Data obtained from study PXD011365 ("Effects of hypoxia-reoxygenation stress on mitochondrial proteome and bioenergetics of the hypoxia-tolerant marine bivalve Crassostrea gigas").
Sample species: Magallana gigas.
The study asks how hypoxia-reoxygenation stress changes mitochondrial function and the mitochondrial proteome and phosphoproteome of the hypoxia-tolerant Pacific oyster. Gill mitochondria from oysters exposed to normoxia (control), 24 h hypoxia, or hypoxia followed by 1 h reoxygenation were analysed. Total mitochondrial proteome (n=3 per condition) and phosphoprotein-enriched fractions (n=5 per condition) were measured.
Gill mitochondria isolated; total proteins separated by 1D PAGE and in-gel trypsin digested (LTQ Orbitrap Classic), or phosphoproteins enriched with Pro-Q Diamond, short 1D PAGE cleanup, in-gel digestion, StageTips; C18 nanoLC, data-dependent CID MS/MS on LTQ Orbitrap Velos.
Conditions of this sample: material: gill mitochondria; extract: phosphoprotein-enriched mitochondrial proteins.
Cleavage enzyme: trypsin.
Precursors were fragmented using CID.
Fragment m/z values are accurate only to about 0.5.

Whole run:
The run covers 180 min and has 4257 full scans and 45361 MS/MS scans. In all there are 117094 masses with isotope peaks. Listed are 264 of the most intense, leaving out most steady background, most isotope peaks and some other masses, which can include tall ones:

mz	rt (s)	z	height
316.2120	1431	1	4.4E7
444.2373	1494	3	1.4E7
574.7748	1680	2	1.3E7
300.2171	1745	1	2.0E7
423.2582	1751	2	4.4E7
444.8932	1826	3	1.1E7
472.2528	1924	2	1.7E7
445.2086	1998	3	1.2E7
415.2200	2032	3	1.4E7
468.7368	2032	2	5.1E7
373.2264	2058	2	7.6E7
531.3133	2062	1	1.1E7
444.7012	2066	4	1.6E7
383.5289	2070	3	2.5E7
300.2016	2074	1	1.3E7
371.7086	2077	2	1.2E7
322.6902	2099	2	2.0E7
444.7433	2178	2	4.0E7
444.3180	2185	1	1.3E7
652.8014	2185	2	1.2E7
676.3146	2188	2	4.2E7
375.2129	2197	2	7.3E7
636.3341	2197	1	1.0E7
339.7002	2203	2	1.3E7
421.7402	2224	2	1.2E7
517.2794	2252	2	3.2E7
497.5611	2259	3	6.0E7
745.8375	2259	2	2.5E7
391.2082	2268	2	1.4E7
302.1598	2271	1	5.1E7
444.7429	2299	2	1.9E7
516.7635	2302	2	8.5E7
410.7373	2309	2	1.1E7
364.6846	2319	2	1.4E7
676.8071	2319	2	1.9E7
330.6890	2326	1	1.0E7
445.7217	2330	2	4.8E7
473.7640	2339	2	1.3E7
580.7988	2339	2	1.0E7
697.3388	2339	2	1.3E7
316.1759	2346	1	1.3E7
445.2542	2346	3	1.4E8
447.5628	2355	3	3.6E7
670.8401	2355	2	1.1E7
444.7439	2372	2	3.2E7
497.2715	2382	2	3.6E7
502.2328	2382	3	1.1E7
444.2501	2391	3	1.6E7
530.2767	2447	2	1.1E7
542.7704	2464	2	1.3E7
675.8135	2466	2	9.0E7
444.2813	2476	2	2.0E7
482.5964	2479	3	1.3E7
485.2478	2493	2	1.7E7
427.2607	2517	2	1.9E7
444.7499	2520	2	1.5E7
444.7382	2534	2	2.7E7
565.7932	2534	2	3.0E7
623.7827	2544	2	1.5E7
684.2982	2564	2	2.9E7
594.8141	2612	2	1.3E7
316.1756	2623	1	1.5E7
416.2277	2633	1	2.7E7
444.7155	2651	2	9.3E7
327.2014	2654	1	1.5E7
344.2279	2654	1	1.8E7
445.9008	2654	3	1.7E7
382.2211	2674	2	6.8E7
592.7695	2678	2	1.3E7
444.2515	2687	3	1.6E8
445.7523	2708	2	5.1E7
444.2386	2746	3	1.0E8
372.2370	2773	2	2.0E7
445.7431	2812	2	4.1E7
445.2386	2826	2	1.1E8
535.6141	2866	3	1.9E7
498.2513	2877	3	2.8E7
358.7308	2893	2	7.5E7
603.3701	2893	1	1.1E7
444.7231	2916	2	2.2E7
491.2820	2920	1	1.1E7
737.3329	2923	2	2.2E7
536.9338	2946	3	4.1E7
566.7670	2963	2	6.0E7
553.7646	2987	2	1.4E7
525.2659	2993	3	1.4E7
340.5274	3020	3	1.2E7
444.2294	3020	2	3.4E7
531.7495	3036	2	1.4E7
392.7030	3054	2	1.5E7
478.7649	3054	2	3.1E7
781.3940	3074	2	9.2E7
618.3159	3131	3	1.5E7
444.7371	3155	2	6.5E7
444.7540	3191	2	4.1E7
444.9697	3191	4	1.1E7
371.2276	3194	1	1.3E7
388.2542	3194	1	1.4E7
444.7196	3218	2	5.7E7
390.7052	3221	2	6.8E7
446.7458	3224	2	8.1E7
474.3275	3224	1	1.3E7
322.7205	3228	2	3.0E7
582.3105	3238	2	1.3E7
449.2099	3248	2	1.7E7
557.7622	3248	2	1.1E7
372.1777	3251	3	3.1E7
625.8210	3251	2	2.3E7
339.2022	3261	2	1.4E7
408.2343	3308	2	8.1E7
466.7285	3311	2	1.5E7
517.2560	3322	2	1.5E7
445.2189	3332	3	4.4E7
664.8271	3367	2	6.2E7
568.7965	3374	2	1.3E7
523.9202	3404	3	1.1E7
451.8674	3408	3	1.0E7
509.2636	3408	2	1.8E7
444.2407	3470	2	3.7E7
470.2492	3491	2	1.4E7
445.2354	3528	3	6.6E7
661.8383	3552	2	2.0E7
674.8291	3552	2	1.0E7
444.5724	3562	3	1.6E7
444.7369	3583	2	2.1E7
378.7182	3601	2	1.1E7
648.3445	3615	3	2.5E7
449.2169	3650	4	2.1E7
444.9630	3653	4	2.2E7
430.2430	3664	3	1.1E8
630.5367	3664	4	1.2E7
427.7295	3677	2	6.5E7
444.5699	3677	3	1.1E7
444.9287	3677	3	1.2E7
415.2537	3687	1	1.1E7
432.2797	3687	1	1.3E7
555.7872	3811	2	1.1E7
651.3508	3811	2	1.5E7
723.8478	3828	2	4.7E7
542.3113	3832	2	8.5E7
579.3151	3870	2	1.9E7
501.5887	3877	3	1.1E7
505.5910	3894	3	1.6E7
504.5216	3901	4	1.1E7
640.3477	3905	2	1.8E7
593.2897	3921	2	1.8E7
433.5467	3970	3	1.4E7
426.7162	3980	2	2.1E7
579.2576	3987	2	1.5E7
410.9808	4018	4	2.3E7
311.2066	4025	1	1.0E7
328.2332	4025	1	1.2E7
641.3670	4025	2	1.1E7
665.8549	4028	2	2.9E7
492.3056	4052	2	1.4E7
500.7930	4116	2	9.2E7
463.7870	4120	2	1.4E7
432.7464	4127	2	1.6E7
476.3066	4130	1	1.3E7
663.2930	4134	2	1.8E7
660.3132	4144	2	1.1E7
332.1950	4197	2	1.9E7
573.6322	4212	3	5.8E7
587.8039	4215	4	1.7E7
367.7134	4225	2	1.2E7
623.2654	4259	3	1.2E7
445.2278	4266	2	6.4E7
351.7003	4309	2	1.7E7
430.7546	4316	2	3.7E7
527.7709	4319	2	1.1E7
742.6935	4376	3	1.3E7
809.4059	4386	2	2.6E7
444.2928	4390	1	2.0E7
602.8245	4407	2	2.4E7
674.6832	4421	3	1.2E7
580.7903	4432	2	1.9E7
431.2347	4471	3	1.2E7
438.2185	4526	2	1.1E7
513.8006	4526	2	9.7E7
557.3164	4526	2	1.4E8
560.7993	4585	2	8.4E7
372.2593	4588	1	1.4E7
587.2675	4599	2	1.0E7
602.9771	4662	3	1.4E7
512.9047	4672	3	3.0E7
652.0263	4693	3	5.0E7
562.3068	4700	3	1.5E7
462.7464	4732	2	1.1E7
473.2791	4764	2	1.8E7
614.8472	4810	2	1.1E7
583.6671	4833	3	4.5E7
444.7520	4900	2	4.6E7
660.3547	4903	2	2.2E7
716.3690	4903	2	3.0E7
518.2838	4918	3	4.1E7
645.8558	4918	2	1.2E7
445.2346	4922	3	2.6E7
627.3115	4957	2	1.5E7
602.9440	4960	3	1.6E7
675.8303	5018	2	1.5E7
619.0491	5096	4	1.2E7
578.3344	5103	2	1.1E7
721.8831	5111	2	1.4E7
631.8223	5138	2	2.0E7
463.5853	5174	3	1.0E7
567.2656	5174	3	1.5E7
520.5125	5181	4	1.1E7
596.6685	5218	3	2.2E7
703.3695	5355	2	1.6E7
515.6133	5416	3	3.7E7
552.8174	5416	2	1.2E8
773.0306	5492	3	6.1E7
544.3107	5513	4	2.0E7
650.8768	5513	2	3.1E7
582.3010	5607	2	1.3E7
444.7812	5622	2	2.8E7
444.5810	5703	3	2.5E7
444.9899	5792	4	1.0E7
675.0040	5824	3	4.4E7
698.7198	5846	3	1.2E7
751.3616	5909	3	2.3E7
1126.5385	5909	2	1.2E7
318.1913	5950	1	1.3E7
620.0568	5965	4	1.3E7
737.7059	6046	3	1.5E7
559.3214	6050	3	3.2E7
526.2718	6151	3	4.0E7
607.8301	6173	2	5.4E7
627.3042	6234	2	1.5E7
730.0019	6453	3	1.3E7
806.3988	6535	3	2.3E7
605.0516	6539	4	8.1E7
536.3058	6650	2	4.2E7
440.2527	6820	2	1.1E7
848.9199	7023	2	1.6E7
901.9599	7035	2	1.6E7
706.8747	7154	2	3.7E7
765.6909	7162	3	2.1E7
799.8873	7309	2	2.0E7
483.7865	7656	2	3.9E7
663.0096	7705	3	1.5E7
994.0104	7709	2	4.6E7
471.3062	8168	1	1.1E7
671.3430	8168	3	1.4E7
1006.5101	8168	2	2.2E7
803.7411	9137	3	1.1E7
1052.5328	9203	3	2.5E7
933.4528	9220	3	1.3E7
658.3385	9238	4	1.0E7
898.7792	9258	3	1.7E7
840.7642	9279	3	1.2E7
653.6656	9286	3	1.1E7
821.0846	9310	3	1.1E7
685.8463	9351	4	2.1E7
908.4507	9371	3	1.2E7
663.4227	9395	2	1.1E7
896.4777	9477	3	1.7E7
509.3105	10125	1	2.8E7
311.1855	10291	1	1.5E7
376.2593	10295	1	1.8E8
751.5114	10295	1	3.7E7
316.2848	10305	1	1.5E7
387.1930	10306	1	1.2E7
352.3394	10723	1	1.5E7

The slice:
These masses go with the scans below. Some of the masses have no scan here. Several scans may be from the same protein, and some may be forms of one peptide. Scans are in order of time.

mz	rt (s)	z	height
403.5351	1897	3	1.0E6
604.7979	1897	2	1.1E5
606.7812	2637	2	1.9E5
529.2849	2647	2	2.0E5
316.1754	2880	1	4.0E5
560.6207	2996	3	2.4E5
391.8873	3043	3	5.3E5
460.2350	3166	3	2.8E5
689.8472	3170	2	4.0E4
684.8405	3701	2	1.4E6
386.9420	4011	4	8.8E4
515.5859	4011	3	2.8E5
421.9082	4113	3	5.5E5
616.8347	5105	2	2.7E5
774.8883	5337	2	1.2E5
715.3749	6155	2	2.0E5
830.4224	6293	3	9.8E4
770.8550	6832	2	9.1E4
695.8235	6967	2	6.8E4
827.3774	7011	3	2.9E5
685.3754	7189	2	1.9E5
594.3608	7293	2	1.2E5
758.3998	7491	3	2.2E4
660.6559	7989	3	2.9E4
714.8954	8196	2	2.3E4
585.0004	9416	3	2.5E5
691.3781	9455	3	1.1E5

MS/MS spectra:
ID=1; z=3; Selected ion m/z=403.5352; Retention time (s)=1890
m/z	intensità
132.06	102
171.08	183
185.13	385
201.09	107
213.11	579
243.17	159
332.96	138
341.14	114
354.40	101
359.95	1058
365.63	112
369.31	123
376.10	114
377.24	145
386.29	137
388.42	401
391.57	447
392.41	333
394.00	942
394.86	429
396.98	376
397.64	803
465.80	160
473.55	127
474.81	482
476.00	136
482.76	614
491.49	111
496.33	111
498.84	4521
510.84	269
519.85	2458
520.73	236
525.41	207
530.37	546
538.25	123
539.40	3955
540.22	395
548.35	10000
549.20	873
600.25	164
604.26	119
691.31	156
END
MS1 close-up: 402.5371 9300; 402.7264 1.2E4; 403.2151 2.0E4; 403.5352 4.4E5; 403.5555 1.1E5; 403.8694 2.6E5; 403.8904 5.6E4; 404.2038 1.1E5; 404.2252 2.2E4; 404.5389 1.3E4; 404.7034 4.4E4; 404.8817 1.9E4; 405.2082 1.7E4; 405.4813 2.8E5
Annotation:
  359.95 b10(3+) or y10-H2O(3+)
  397.64 p-H2O(3+)
  474.81 b9(2+)
  510.84 y9-H2O(2+)
  519.85 y9(2+)
  530.37 b10-H2O(2+)
  539.40 b10(2+)
  548.35 y10(2+)
Likeliest peptide: IGSTLHSHDEL
Assignment confidence: almost certain
Close rivals: nothing close
From: UDP-glucose:glycoprotein glucosyltransferase 1 (A0A8W8IXA6, Magallana gigas)

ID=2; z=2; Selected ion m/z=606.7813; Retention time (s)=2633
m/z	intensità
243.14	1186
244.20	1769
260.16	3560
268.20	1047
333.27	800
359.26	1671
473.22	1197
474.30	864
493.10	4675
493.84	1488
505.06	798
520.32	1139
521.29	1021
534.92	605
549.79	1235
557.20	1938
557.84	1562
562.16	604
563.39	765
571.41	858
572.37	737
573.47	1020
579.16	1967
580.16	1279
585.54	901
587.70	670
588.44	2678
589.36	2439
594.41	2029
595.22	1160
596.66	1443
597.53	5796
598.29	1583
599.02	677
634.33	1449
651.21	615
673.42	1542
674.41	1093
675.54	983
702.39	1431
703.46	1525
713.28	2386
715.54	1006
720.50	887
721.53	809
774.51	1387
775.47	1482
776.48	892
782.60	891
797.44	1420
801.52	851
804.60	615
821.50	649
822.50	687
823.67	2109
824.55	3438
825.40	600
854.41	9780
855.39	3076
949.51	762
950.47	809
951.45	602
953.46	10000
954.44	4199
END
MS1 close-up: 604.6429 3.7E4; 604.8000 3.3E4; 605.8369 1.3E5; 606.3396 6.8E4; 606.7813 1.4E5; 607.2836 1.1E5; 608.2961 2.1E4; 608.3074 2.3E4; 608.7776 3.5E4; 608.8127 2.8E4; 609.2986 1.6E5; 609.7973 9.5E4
Annotation:
  260.16 b2
  333.27 y3
  359.26 b3
  597.53 p-H2O(2+)
  634.33 y6
  797.44 y7
  854.41 y8
  855.39 y8+i
  949.51 b9-H2O
  953.46 y9
  954.44 y9+i
Likeliest peptide: VC(cam)VGYEDGSVK
Assignment confidence: almost certain
Close rivals: nothing close
From: Angio-associated migratory cell protein (A0A8W8LBA4, Magallana gigas)

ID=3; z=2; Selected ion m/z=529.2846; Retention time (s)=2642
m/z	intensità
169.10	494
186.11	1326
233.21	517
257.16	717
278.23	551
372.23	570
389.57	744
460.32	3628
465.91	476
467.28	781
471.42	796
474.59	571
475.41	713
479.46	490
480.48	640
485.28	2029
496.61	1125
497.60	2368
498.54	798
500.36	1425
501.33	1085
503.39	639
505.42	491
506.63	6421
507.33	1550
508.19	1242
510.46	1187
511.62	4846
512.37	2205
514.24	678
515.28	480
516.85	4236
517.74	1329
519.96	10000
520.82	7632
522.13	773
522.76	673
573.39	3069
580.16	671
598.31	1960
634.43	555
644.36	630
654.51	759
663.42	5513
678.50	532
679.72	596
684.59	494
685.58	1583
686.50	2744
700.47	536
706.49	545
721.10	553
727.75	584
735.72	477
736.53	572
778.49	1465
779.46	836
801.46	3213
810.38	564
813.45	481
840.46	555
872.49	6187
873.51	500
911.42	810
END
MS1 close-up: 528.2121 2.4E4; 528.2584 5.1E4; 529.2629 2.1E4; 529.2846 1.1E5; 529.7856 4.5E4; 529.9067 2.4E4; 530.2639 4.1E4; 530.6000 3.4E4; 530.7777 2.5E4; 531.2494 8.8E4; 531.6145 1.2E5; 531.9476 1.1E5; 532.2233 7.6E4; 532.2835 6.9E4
Annotation:
  169.10 b2-NH3
  186.11 b2
  257.16 b3
  372.23 b4
  460.32 y4
  467.28 b5-H2O
  485.28 b5
  519.96 p-H2O(2+)
  573.39 y5
  598.31 b6
  686.50 y6
  801.46 y7
  840.46 b8
  872.49 y8
  873.51 y8+i
  911.42 b9
Likeliest peptide: GQADLLNQAK
Assignment confidence: almost certain
Close rivals: nothing close
From: Phosphoinositide phospholipase C (CGI_10013004, K1PZR1, Magallana gigas)

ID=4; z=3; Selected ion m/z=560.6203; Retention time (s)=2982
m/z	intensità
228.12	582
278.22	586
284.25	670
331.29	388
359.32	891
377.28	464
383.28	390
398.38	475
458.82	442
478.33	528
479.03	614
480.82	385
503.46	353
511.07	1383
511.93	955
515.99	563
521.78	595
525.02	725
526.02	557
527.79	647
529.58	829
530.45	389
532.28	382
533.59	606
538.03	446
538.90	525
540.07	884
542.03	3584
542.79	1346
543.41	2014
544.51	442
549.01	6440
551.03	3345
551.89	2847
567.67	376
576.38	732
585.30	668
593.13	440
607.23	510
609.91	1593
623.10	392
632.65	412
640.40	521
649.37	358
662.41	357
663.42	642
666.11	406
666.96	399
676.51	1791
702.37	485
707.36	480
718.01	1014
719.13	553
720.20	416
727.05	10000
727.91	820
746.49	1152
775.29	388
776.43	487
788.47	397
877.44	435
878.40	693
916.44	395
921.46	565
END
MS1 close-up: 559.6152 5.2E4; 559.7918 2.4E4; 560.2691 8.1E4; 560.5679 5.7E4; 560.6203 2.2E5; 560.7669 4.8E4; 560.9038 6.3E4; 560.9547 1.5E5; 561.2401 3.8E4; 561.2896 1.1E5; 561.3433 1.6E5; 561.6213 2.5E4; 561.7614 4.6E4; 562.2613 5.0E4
Annotation:
  228.12 b2
  383.28 y3
  576.38 y10(2+)
  585.30 y5
  676.51 y12(2+)
  718.01 y13-H2O(2+)
  727.05 y13(2+)
Likeliest peptide: VQTSIQNNPLSDAHR
Assignment confidence: almost certain
Close rivals: nothing close
From: Intersectin-1 (A0A8W8J4F6, Magallana gigas)

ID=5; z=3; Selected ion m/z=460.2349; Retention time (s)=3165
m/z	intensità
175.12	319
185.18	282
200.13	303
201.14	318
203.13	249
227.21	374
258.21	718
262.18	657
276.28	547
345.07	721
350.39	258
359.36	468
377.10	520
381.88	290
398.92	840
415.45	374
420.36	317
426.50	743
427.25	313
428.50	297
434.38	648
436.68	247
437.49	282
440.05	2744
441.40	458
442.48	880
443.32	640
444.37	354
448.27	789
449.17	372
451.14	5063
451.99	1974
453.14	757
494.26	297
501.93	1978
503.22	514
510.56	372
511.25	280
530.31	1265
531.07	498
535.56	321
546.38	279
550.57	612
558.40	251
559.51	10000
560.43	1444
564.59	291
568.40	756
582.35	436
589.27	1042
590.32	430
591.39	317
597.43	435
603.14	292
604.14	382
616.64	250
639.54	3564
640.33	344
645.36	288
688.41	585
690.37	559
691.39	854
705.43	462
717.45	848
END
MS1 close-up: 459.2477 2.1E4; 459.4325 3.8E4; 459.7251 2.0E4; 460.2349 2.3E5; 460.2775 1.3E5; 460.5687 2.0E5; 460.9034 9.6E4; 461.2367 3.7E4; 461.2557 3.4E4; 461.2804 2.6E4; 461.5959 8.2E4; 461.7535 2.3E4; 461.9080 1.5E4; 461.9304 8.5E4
Annotation:
  262.18 b2
  359.36 y3
  377.10 b3
  501.93 y9(2+) or b9-H2O(2+)
  559.51 y10(2+)
  589.27 y5
  590.32 y5+i
  639.54 y11(2+)
  688.41 y6
  691.39 b6
Likeliest peptide: TC(cam)DVSKVDDVIK
Assignment confidence: almost certain
Close rivals: nothing close
From: UDP-glucose:glycoprotein glucosyltransferase 1 (A0A8W8IXA6, Magallana gigas)

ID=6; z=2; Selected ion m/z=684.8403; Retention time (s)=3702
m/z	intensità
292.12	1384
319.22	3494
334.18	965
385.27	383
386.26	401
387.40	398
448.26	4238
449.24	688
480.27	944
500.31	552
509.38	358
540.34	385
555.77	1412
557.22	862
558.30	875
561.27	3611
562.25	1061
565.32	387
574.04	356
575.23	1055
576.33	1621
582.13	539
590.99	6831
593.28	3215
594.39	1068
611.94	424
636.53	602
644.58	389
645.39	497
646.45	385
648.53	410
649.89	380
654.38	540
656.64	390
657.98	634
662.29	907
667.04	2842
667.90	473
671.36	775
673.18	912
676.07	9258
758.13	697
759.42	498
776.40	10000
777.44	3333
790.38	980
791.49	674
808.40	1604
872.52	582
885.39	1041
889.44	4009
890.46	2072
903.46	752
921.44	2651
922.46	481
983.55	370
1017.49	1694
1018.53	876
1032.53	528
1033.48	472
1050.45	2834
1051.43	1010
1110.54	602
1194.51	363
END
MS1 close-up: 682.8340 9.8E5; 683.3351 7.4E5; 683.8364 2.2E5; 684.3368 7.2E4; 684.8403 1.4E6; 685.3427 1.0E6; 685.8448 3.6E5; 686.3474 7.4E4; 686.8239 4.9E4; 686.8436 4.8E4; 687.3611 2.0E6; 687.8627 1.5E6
Annotation:
  319.22 y3
  334.18 b3-H2O
  448.26 y4
  449.24 y4+i
  480.27 b4
  509.38 y9(2+)
  561.27 y5
  562.25 y5+i
  565.32 a5
  575.23 b5-H2O
  576.33 b5-NH3
  590.99 y10(2+)
  593.28 b5
  594.39 b5+i
  662.29 b6-H2O
  671.36 y6-H2O
  676.07 p-H2O(2+)
  759.42 y7-NH3
  776.40 y7
  777.44 y7+i
  790.38 b7-H2O
  808.40 b7
  872.52 y8-NH3
  889.44 y8
  890.46 y8+i
  903.46 b8-H2O
  921.44 b8
  922.46 b8+i
  1017.49 y9
  1018.53 y9+i
  1032.53 b9-H2O
  1050.45 b9
  1051.43 b9+i
  1194.51 b11
Likeliest peptide: STYQLSQIEGSR
Assignment confidence: almost certain
Close rivals: nothing close
From: Regulator of microtubule dynamics protein 2 (A0A8W8I2W4, Magallana gigas)

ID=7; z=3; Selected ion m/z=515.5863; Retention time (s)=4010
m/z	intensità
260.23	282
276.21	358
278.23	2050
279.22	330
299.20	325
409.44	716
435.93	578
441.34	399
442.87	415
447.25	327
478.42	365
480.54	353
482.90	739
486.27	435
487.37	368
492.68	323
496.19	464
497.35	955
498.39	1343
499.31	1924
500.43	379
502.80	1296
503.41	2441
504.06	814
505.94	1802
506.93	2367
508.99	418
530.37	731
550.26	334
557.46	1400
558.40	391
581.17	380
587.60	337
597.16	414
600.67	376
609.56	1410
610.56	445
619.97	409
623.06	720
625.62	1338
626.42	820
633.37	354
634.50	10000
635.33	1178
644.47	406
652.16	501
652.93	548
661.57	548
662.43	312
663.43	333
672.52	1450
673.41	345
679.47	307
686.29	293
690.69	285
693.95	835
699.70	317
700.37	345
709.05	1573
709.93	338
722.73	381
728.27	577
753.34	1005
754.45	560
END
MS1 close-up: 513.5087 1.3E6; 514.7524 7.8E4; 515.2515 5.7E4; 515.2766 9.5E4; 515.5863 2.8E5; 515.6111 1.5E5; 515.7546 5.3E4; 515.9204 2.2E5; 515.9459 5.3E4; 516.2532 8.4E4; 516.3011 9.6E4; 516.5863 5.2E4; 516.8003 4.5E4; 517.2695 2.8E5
Annotation:
  278.23 y2
  486.27 b4
  634.50 b11(2+)
  709.05 y12(2+)
Likeliest peptide: KIEDLEVHGMDMK
Assignment confidence: almost certain
Close rivals: nothing close
From: UDP-glucose:glycoprotein glucosyltransferase 1 (A0A8W8IXA6, Magallana gigas)

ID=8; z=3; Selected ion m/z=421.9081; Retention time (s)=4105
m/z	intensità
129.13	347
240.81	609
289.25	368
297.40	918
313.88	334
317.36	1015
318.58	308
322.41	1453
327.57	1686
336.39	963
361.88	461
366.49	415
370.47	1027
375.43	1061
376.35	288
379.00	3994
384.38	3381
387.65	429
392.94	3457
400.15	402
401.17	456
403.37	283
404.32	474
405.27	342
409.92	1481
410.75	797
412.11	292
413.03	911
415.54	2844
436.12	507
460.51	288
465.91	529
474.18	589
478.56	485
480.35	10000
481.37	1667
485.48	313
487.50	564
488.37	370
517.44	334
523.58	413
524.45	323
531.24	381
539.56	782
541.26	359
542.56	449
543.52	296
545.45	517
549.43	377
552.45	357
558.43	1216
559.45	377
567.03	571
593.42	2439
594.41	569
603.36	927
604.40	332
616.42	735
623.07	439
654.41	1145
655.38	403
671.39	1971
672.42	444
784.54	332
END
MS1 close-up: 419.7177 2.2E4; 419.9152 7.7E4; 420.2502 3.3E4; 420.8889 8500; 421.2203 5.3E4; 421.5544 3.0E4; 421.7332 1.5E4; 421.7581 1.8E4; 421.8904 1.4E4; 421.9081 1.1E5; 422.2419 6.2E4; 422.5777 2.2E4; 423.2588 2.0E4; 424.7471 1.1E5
Annotation:
  129.13 y1-H2O
  297.40 y5(2+)
  317.36 y3
  336.39 b5(2+)
  392.94 b6(2+)
  480.35 y4
  481.37 y4+i
  539.56 y9(2+)
  541.26 b4-NH3
  558.43 b4
  593.42 y5
  594.41 y5+i
  654.41 b5-NH3
  655.38 b5-NH3+i
  671.39 b5
  672.42 b5+i
  784.54 b6
Likeliest peptide: WKENLLYVAK
Assignment confidence: almost certain
Close rivals: nothing close
From: Regulator of microtubule dynamics protein 2 (A0A8W8I2W4, Magallana gigas)

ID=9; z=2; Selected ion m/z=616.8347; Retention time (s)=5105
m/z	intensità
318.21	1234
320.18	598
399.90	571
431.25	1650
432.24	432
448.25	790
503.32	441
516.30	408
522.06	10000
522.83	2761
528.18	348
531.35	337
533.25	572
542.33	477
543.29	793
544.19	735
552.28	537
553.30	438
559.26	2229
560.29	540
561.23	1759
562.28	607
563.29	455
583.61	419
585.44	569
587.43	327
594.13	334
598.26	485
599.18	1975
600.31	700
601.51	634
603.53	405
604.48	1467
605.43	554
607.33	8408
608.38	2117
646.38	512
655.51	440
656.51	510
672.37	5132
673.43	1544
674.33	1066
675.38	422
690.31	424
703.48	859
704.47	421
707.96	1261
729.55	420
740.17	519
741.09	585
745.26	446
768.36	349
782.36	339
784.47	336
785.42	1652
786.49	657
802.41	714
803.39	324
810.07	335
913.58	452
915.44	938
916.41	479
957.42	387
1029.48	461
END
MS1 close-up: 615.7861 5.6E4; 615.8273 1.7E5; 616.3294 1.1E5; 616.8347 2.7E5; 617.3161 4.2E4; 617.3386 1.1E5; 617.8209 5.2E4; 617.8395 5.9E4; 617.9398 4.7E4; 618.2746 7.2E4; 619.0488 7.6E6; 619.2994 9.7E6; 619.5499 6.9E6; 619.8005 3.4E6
Annotation:
  318.21 y3
  320.18 b3
  431.25 y4
  432.24 y4+i
  448.25 b4
  533.25 a5
  542.33 y5-NH3
  559.26 y5
  560.29 y5+i
  561.23 b5
  562.28 b5+i
  607.33 p-H2O(2+)
  646.38 a6
  672.37 y6
  673.43 y6+i
  674.33 b6
  675.38 b6+i
  784.47 b7-H2O
  785.42 y7
  786.49 y7+i
  802.41 b7
  803.39 b7+i
  913.58 y8
  915.44 b8
  916.41 b8+i
  1029.48 b9
Likeliest peptide: FGDQILQINGK
Assignment confidence: almost certain
Close rivals: nothing close
From: PDZ domain-containing protein (A0A8W8KY58, Magallana gigas)

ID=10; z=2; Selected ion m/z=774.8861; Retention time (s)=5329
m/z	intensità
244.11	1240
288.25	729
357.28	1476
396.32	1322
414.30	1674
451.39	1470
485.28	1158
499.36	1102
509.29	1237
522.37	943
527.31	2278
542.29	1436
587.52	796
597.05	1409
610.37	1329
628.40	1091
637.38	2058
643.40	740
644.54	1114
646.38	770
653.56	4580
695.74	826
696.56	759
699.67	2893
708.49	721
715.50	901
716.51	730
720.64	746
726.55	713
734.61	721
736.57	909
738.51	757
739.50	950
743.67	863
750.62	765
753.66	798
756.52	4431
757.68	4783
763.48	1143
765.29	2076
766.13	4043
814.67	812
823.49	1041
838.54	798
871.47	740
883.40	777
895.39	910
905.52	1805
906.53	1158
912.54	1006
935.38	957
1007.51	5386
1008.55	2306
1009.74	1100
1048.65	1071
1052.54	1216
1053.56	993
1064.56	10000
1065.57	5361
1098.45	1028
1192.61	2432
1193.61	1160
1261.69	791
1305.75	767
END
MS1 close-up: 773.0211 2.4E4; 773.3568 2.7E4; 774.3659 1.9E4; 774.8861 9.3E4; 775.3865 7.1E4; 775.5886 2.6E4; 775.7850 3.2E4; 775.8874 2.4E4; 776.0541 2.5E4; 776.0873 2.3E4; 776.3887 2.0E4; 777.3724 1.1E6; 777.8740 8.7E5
Annotation:
  244.11 b2
  288.25 y2
  357.28 b3
  451.39 y3
  485.28 b4
  522.37 y4
  542.29 b5
  597.05 y11(2+)
  637.38 y5
  644.54 y12-H2O(2+)
  653.56 y12(2+)
  726.55 b7
  736.57 y6
  766.13 p-H2O(2+)
  823.49 y7
  895.39 b9-NH3
  912.54 b9
  1007.51 y9
  1008.55 y9+i
  1064.56 y10
  1065.57 y10+i
  1098.45 b11
  1192.61 y11
  1193.61 y11+i
  1261.69 b12
  1305.75 y12
Likeliest peptide: DQLQGPSSVDAYIR
Assignment confidence: almost certain
Close rivals: nothing close
From: Phosphoinositide phospholipase C (CGI_10013004, K1PZR1, Magallana gigas)

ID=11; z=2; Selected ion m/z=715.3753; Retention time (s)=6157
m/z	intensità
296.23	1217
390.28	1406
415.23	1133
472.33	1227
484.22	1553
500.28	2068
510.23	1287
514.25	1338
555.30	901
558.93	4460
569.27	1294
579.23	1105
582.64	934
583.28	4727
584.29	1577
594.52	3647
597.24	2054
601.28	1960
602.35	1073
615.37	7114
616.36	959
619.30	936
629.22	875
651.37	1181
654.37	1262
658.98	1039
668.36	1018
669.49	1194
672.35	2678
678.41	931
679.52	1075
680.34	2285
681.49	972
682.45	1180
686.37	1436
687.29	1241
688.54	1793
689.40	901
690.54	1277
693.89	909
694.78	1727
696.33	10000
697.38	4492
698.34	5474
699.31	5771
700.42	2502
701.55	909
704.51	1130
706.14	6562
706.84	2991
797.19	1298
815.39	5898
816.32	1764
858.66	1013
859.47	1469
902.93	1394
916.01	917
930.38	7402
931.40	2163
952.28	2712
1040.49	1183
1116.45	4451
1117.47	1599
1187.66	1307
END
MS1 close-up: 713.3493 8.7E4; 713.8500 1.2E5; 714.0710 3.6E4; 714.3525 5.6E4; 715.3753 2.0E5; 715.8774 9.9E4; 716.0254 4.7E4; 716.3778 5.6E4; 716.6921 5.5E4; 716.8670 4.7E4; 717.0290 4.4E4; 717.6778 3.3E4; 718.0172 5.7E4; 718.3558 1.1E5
Annotation:
  296.23 b3-H2O
  390.28 y3
  472.33 a4
  500.28 b4
  558.93 y9(2+)
  597.24 b5-H2O
  601.28 y5-H2O
  615.37 b5 or y10(2+)
  619.30 y5
  658.98 y11(2+)
  686.37 a6
  696.33 b6-H2O
  697.38 b6-H2O+i
  699.31 y6-NH3
  700.42 y6-NH3+i
  706.14 p-H2O(2+)
  815.39 y7
  816.32 y7+i
  930.38 y8
  931.40 y8+i
  1040.49 b9
  1116.45 y9
  1117.47 y9+i
Likeliest peptide: LSIWDVPTQTNR
Assignment confidence: almost certain
Close rivals: nothing close
From: Angio-associated migratory cell protein (A0A8W8LBA4, Magallana gigas)

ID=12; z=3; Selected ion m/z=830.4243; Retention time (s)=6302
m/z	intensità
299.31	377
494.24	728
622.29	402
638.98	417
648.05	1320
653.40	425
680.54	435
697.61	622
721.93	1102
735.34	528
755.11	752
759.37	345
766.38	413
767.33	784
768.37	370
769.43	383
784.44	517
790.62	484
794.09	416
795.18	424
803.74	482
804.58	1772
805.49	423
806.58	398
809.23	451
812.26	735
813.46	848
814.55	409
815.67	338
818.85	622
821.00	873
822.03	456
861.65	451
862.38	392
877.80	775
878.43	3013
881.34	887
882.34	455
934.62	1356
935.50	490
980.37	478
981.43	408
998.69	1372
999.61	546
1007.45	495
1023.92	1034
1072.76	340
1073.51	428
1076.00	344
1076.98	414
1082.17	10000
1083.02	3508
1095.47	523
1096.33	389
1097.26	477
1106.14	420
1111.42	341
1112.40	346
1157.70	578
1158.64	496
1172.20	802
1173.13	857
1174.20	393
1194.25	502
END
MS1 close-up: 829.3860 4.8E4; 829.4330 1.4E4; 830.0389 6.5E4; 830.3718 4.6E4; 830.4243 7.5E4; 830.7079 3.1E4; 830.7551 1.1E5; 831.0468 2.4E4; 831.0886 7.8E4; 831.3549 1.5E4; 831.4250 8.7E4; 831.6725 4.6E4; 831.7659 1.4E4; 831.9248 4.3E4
Annotation:
  494.24 y4
  648.05 y11(2+)
  721.93 y19(3+)
  735.34 y6
  769.43 y13(2+)
  804.58 b16-H2O(2+)
  813.46 b16(2+)
  934.62 y16(2+) or b18(2+)
  998.69 b19(2+)
  1082.17 y19(2+)
  1172.20 b22(2+)
Likeliest peptide: AAAIPVVSQDDKTAEEEIQSLM(ox)K
Assignment confidence: highly likely
Close rivals: nothing close
From: Regulator of microtubule dynamics protein 2 (A0A8W8I2W4, Magallana gigas)

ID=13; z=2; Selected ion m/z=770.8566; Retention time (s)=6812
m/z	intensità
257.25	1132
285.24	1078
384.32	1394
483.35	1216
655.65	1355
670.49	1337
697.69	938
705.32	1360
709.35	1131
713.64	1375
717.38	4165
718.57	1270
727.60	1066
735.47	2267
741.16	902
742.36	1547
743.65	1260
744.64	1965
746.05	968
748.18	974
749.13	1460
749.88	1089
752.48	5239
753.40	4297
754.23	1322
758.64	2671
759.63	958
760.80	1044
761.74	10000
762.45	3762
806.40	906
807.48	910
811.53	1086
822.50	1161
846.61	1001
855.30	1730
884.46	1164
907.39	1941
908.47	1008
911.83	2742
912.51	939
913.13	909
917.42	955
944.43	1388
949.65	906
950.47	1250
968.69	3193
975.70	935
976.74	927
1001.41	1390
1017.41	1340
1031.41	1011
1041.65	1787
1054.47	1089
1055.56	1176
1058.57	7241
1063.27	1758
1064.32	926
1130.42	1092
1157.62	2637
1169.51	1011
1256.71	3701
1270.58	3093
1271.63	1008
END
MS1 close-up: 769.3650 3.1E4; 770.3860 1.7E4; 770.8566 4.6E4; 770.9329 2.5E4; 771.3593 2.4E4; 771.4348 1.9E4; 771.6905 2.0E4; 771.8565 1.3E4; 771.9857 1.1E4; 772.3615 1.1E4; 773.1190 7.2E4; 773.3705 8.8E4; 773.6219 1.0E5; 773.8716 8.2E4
Annotation:
  717.38 b7-H2O
  718.57 b7-H2O+i
  735.47 b7
  761.74 p-H2O(2+)
  806.40 y7
  907.39 y8
  908.47 y8+i
  1031.41 b10-H2O
  1054.47 y9
  1169.51 y10
  1270.58 y11
  1271.63 y11+i
Likeliest peptide: NGVTDFTNSIEGMR
Assignment confidence: highly likely
Close rivals: nothing close
From: Intersectin-1 (A0A8W8J4F6, Magallana gigas)

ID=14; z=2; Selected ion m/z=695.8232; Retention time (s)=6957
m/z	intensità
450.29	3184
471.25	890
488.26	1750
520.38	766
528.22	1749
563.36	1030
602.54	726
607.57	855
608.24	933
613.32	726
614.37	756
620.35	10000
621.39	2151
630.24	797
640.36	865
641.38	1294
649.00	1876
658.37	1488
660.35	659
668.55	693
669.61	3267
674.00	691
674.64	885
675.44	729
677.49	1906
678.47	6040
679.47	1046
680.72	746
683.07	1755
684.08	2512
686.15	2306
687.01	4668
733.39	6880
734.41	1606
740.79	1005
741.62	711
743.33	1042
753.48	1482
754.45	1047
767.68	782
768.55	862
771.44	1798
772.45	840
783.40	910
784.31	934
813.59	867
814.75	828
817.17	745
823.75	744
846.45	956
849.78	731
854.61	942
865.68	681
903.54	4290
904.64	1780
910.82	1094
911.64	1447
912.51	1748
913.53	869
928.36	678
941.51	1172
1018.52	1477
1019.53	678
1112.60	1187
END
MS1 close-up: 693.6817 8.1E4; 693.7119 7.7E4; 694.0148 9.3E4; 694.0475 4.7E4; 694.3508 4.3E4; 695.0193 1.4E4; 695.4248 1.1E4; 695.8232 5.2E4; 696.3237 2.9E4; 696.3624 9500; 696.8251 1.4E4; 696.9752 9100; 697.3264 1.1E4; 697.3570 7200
Annotation:
  450.29 y3
  488.26 b4
  563.36 y4
  620.35 y5
  621.39 y5+i
  640.36 b6-H2O
  658.37 b6
  687.01 p-H2O(2+)
  733.39 y6
  734.41 y6+i
  753.48 b7-H2O
  771.44 b7
  772.45 b7+i
  846.45 y7
  903.54 y8
  904.64 y8+i
  941.51 b9
  1018.52 y9
  1019.53 y9+i
Likeliest peptide: WGEDGLLGIC(cam)DR
Assignment confidence: almost certain
Close rivals: nothing close
From: Mannosylglycerate hydrolase MGH1-like glycoside hydrolase domain-containing protein (CGI_10022349, K1Q1W1, Magallana gigas)

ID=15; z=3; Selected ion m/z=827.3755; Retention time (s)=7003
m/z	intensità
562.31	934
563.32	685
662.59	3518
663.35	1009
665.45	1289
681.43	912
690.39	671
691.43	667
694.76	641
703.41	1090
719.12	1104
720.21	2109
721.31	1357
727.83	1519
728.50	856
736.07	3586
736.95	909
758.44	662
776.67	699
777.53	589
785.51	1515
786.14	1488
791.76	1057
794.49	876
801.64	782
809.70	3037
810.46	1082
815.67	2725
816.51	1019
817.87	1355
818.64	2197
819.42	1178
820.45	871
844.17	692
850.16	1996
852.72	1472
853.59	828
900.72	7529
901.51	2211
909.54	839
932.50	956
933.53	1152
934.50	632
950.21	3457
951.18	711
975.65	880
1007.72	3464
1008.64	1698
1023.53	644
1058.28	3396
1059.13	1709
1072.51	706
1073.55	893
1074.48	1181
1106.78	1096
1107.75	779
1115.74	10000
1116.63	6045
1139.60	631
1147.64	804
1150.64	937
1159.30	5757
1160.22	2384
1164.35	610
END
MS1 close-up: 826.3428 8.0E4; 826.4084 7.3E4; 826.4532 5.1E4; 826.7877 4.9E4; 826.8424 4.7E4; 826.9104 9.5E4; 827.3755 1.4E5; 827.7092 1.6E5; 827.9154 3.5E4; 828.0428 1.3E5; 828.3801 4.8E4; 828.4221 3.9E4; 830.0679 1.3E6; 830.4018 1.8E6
Annotation:
  662.59 y11(2+)
  665.45 y5
  681.43 b6
  736.07 y12(2+)
  785.51 y13(2+)
  794.49 y6
  844.17 b15(2+)
  850.16 y14(2+)
  900.72 y15(2+)
  909.54 y7
  950.21 y16(2+)
  1007.72 y17(2+)
  1023.53 y8
  1058.28 y18(2+)
  1115.74 y19(2+)
  1159.30 y20(2+)
Likeliest peptide: YSDTDVTEVFGKDNDEYDVLR
Assignment confidence: almost certain
Close rivals: nothing close
From: UDP-glucose:glycoprotein glucosyltransferase 1 (A0A8W8IXA6, Magallana gigas)

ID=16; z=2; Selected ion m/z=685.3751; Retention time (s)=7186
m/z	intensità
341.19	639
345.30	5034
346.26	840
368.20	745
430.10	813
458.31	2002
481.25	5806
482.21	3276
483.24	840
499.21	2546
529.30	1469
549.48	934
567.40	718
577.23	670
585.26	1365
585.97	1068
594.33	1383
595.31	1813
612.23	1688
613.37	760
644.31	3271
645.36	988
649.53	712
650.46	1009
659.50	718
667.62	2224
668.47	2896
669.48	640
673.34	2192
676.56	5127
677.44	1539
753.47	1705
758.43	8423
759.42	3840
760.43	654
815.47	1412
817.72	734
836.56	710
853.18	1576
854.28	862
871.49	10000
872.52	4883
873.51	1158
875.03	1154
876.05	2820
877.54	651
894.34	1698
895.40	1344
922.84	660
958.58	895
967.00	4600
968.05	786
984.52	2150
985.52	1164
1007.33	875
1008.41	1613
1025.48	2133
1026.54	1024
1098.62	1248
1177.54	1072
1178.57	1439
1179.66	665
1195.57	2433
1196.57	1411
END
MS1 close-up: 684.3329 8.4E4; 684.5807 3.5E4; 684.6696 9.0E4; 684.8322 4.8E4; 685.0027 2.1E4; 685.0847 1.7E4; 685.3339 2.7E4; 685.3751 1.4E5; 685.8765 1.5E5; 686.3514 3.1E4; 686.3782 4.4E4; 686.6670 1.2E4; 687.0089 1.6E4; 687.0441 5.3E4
Annotation:
  345.30 y3
  368.20 b4-H2O
  458.31 y4
  481.25 b5-H2O
  499.21 b5
  529.30 y5
  585.26 y11(2+)
  594.33 b6-H2O
  595.31 b6-NH3
  612.23 b6
  613.37 b6+i
  644.31 y6
  645.36 y6+i
  676.56 p-H2O(2+)
  758.43 y7
  759.42 y7+i
  871.49 y8
  872.52 y8+i
  894.34 b9-H2O
  984.52 y9
  985.52 y9+i
  1008.41 b10-NH3
  1025.48 b10
  1026.54 b10+i
  1098.62 y10
  1177.54 b12-H2O
  1178.57 b12-NH3
  1179.66 b12-NH3+i
  1195.57 b12
  1196.57 b12+i
Likeliest peptide: EAANLLNDALGIR
Assignment confidence: almost certain
Close rivals: nothing close
From: Kinesin light chain (A0A8W8HVU4, Magallana gigas)

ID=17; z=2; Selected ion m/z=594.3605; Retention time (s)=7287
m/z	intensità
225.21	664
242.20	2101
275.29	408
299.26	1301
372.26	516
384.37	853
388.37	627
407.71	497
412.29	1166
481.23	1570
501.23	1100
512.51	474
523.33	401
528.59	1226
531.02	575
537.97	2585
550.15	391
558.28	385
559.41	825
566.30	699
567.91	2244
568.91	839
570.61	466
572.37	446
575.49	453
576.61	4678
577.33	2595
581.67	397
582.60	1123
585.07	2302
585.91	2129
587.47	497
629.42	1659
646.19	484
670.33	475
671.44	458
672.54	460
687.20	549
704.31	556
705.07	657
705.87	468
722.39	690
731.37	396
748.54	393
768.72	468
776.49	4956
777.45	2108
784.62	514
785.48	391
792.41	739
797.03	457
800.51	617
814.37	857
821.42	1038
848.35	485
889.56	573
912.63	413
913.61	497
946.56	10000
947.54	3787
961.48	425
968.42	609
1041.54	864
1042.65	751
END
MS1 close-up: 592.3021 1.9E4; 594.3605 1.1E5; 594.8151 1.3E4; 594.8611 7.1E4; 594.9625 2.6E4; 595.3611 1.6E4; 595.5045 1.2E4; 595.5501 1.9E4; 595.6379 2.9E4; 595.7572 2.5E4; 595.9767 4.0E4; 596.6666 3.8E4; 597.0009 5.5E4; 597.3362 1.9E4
Annotation:
  225.21 b2-NH3
  242.20 b2
  275.29 y2
  299.26 b3
  384.37 a4
  388.37 y3
  412.29 b4
  501.23 y4
  537.97 y9(2+)
  559.41 b5
  629.42 y5
  670.33 b6-NH3
  776.49 y6
  777.45 y6+i
  800.51 b7
  889.56 y7
  913.61 b8
  946.56 y8
  947.54 y8+i
  1041.54 b9
Likeliest peptide: LQGLFQLLQK
Assignment confidence: almost certain
Close rivals: nothing close
From: Myosin-Id (A0A8W8MGZ1, Magallana gigas)

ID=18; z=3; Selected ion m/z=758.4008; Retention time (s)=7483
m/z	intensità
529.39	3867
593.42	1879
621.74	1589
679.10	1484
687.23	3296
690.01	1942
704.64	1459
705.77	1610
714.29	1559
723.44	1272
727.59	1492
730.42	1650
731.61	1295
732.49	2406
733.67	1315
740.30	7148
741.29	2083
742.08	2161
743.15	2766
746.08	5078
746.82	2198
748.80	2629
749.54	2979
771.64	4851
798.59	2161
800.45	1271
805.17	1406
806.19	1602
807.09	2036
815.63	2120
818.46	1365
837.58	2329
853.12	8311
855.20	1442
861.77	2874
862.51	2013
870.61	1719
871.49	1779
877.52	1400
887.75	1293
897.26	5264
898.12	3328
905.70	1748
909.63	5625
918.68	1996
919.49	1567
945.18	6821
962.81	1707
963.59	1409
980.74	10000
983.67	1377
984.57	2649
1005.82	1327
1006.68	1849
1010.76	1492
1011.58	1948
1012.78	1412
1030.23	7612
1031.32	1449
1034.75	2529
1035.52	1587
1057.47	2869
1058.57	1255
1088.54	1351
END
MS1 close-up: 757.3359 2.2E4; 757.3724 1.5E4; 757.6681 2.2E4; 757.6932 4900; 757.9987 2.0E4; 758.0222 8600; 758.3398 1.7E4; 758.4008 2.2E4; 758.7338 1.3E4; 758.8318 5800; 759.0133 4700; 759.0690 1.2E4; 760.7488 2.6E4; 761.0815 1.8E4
Annotation:
  529.39 y9(2+)
  593.42 y10(2+)
  621.74 y11(2+)
  687.23 y19(3+)
  732.49 b7
  733.67 b7+i
  743.15 y13(2+)
  771.64 y14(2+)
  853.12 y15(2+)
  909.63 y16(2+)
  945.18 y17(2+)
  980.74 y18(2+)
  1030.23 y19(2+)
  1057.47 y9
  1058.57 y9+i
  1088.54 b11
Likeliest peptide: DVVAALYGELGKPGFSE(me)LHEK
Assignment confidence: about even
Close rivals: DVVAALYGELGKPGFSELHE(me)K (about even)
Too few site-determining ions to place the modification firmly.
From: UDP-glucose:glycoprotein glucosyltransferase 1 (A0A8W8IXA6, Magallana gigas), if the peptide is right

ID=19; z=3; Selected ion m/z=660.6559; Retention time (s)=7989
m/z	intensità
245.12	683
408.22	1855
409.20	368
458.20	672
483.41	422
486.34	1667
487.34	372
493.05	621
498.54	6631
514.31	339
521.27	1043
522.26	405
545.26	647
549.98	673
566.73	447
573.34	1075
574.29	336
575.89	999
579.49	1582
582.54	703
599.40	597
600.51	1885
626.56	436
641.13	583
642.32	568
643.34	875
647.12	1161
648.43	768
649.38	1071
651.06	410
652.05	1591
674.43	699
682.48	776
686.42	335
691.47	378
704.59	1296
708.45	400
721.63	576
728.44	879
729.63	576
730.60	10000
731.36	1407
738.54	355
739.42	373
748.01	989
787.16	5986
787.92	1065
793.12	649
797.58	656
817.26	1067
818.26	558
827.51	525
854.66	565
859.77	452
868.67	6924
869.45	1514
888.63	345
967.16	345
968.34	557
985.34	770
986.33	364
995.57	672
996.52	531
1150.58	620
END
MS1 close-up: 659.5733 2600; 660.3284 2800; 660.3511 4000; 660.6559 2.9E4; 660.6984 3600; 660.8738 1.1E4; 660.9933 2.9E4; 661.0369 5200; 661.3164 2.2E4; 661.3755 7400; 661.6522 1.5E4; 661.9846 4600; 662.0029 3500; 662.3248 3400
Annotation:
  245.12 a2
  486.34 y4
  487.34 y4+i
  498.54 y9(2+)
  573.34 b4
  574.29 b4+i
  599.40 y5
  647.12 y12(2+)
  691.47 b12(2+)
  704.59 y13(2+)
  728.44 y6
  748.01 b13(2+)
  787.16 b14-H2O(2+)
  797.58 y14(2+)
  817.26 b6
  818.26 b6+i
  827.51 y7
  854.66 y15(2+)
  985.34 b8
  986.33 b8+i
  995.57 y9
  996.52 y9+i
Likeliest peptide: (ac)-TENWDEPAPAVELPEIK
Assignment confidence: almost certain
Close rivals: nothing close
From: Small ribosomal subunit protein uS7 domain-containing protein (A0A8W8KT73, Magallana gigas)

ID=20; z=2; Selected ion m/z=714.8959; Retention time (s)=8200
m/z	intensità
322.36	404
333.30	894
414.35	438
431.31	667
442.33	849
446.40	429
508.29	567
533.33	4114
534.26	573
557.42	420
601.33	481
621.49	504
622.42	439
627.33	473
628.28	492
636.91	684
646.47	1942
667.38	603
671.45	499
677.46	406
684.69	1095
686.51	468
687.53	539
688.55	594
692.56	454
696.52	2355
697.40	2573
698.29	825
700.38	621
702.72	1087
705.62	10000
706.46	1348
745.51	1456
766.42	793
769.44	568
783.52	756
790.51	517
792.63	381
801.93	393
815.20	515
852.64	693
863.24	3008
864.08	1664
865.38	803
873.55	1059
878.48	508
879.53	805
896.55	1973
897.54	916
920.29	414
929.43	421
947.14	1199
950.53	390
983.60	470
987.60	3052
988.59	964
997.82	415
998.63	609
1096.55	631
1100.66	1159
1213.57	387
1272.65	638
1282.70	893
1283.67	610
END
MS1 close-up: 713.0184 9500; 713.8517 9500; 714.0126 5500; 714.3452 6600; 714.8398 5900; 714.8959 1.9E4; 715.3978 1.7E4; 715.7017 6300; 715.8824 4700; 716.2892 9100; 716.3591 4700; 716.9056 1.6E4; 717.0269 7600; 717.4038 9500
Annotation:
  333.30 y2
  414.35 a5
  442.33 b5
  446.40 y3
  533.33 y4
  534.26 y4+i
  636.91 y11(2+)
  646.47 y5
  667.38 b7-NH3
  686.51 y12(2+)
  705.62 p-H2O(2+)
  745.51 y6
  766.42 b8-NH3
  783.52 b8
  873.55 y7
  878.48 b9-H2O
  879.53 b9-NH3
  896.55 b9
  897.54 b9+i
  983.60 b10
  987.60 y8
  988.59 y8+i
  1096.55 b11
  1100.66 y9
  1272.65 y11
  1282.70 b12
  1283.67 b12+i
Likeliest peptide: GVGDINQVISLWK
Assignment confidence: almost certain
Close rivals: nothing close
From: serine--tRNA ligase (A0A8W8HZC1, Magallana gigas)

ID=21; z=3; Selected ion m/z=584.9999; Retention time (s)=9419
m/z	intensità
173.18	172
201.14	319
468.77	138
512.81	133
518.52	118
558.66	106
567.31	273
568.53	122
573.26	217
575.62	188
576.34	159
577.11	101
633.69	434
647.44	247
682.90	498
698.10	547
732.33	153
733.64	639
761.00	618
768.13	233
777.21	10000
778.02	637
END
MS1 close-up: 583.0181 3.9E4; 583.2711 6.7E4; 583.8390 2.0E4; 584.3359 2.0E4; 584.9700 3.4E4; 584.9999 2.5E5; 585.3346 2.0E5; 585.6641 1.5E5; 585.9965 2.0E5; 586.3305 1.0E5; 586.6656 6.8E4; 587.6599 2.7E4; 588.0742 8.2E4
Annotation:
  201.14 b2
  573.26 y5
  633.69 y11(2+)
  698.10 y12(2+)
  733.64 y13(2+)
  768.13 y14-H2O(2+)
  777.21 y14(2+)
Likeliest peptide: TVSAEVTEILHSVLVR
Assignment confidence: highly likely
Close rivals: nothing close
From: GPI transamidase component PIG-S (A0A8W8IQ94, Magallana gigas)

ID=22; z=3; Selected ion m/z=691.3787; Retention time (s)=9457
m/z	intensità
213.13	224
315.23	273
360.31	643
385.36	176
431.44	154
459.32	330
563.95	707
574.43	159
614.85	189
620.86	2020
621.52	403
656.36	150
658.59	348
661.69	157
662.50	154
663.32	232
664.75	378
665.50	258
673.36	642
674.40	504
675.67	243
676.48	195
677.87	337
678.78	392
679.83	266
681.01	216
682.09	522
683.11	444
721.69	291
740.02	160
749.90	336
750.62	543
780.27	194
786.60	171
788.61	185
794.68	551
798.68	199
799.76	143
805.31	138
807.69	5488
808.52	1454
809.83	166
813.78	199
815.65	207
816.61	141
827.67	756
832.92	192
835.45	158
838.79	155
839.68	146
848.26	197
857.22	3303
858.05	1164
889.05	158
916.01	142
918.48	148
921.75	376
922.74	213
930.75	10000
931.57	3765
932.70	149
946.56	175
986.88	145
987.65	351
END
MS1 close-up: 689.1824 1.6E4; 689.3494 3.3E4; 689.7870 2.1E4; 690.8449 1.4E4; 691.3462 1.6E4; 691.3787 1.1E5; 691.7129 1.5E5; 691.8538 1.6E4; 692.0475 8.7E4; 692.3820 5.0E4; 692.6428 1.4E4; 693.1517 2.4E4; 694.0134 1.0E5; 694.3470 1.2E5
Annotation:
  213.13 b2
  360.31 b3
  459.32 b4
  563.95 y9(2+)
  620.86 y16(3+)
  621.52 y10(2+)
  677.87 y11(2+)
  721.69 y12(2+)
  749.90 y13(2+)
  807.69 y14(2+)
  857.22 y15(2+)
  930.75 y16(2+)
Likeliest peptide: VLFVN(deam)GSIDPWHFLSVLK
Assignment confidence: almost certain
Close rivals: nothing close
From: Thymus-specific serine protease (CGI_10001430, K1P6P7, Magallana gigas)

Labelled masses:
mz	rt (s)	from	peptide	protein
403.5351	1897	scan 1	IGSTLHSHDEL	UDP-glucose:glycoprotein glucosyltransferase 1 (A0A8W8IXA6)
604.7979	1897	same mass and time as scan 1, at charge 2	IGSTLHSHDEL	UDP-glucose:glycoprotein glucosyltransferase 1 (A0A8W8IXA6)
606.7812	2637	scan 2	VC(cam)VGYEDGSVK	Angio-associated migratory cell protein (A0A8W8LBA4)
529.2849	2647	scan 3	GQADLLNQAK	Phosphoinositide phospholipase C (K1PZR1)
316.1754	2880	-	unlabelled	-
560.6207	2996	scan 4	VQTSIQNNPLSDAHR	Intersectin-1 (A0A8W8J4F6)
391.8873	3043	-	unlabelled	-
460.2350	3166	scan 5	TC(cam)DVSKVDDVIK	UDP-glucose:glycoprotein glucosyltransferase 1 (A0A8W8IXA6)
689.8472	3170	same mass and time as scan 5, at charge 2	TC(cam)DVSKVDDVIK	UDP-glucose:glycoprotein glucosyltransferase 1 (A0A8W8IXA6)
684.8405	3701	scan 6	STYQLSQIEGSR	Regulator of microtubule dynamics protein 2 (A0A8W8I2W4)
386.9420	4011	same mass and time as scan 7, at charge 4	KIEDLEVHGMDMK	UDP-glucose:glycoprotein glucosyltransferase 1 (A0A8W8IXA6)
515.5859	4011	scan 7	KIEDLEVHGMDMK	UDP-glucose:glycoprotein glucosyltransferase 1 (A0A8W8IXA6)
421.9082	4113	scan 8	WKENLLYVAK	Regulator of microtubule dynamics protein 2 (A0A8W8I2W4)
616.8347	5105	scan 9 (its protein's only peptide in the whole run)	FGDQILQINGK	PDZ domain-containing protein (A0A8W8KY58) (rests on one peptide)
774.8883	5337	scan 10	DQLQGPSSVDAYIR	Phosphoinositide phospholipase C (K1PZR1)
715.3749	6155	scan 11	LSIWDVPTQTNR	Angio-associated migratory cell protein (A0A8W8LBA4)
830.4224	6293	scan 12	AAAIPVVSQDDKTAEEEIQSLM(ox)K	Regulator of microtubule dynamics protein 2 (A0A8W8I2W4)
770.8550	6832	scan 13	NGVTDFTNSIEGMR	Intersectin-1 (A0A8W8J4F6)
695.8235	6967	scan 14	WGEDGLLGIC(cam)DR	Mannosylglycerate hydrolase MGH1-like glycoside hydrolase domain-containing protein (K1Q1W1)
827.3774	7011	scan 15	YSDTDVTEVFGKDNDEYDVLR	UDP-glucose:glycoprotein glucosyltransferase 1 (A0A8W8IXA6)
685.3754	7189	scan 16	EAANLLNDALGIR	Kinesin light chain (A0A8W8HVU4)
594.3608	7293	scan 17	LQGLFQLLQK	Myosin-Id (A0A8W8MGZ1)
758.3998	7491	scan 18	DVVAALYGELGKPGFSE(me)LHEK (only a guess)	UDP-glucose:glycoprotein glucosyltransferase 1 (A0A8W8IXA6), if the peptide is right
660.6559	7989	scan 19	(ac)-TENWDEPAPAVELPEIK	Small ribosomal subunit protein uS7 domain-containing protein (A0A8W8KT73)
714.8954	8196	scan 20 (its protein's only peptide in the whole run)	GVGDINQVISLWK	serine--tRNA ligase (A0A8W8HZC1) (rests on one peptide)
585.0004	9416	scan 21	TVSAEVTEILHSVLVR	GPI transamidase component PIG-S (A0A8W8IQ94)
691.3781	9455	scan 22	VLFVN(deam)GSIDPWHFLSVLK	Thymus-specific serine protease (K1P6P7)

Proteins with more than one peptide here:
- Scans 1, 5, 7 and 15: 4 peptides of UDP-glucose:glycoprotein glucosyltransferase 1 (A0A8W8IXA6, Magallana gigas). These scans cover residues 148-159, 586-606, 828-840 and 1522-1532 of its 1532 residues. Scan 18 may belong here too.
- Scans 2 and 11: 2 peptides of Angio-associated migratory cell protein (A0A8W8LBA4, Magallana gigas). These scans cover residues 215-225 and 318-329 of its 411 residues.
- Scans 3 and 10: 2 peptides of Phosphoinositide phospholipase C (CGI_10013004, K1PZR1, Magallana gigas). These scans cover residues 411-424 and 1025-1034 of its 1189 residues.
- Scans 4 and 13: 2 peptides of Intersectin-1 (A0A8W8J4F6, Magallana gigas). These scans cover residues 499-512 and 550-564 of its 2400 residues.
- Scans 6, 8 and 12: 3 peptides of Regulator of microtubule dynamics protein 2 (A0A8W8I2W4, Magallana gigas). These scans cover residues 185-196, 322-331 and 349-371 of its 375 residues.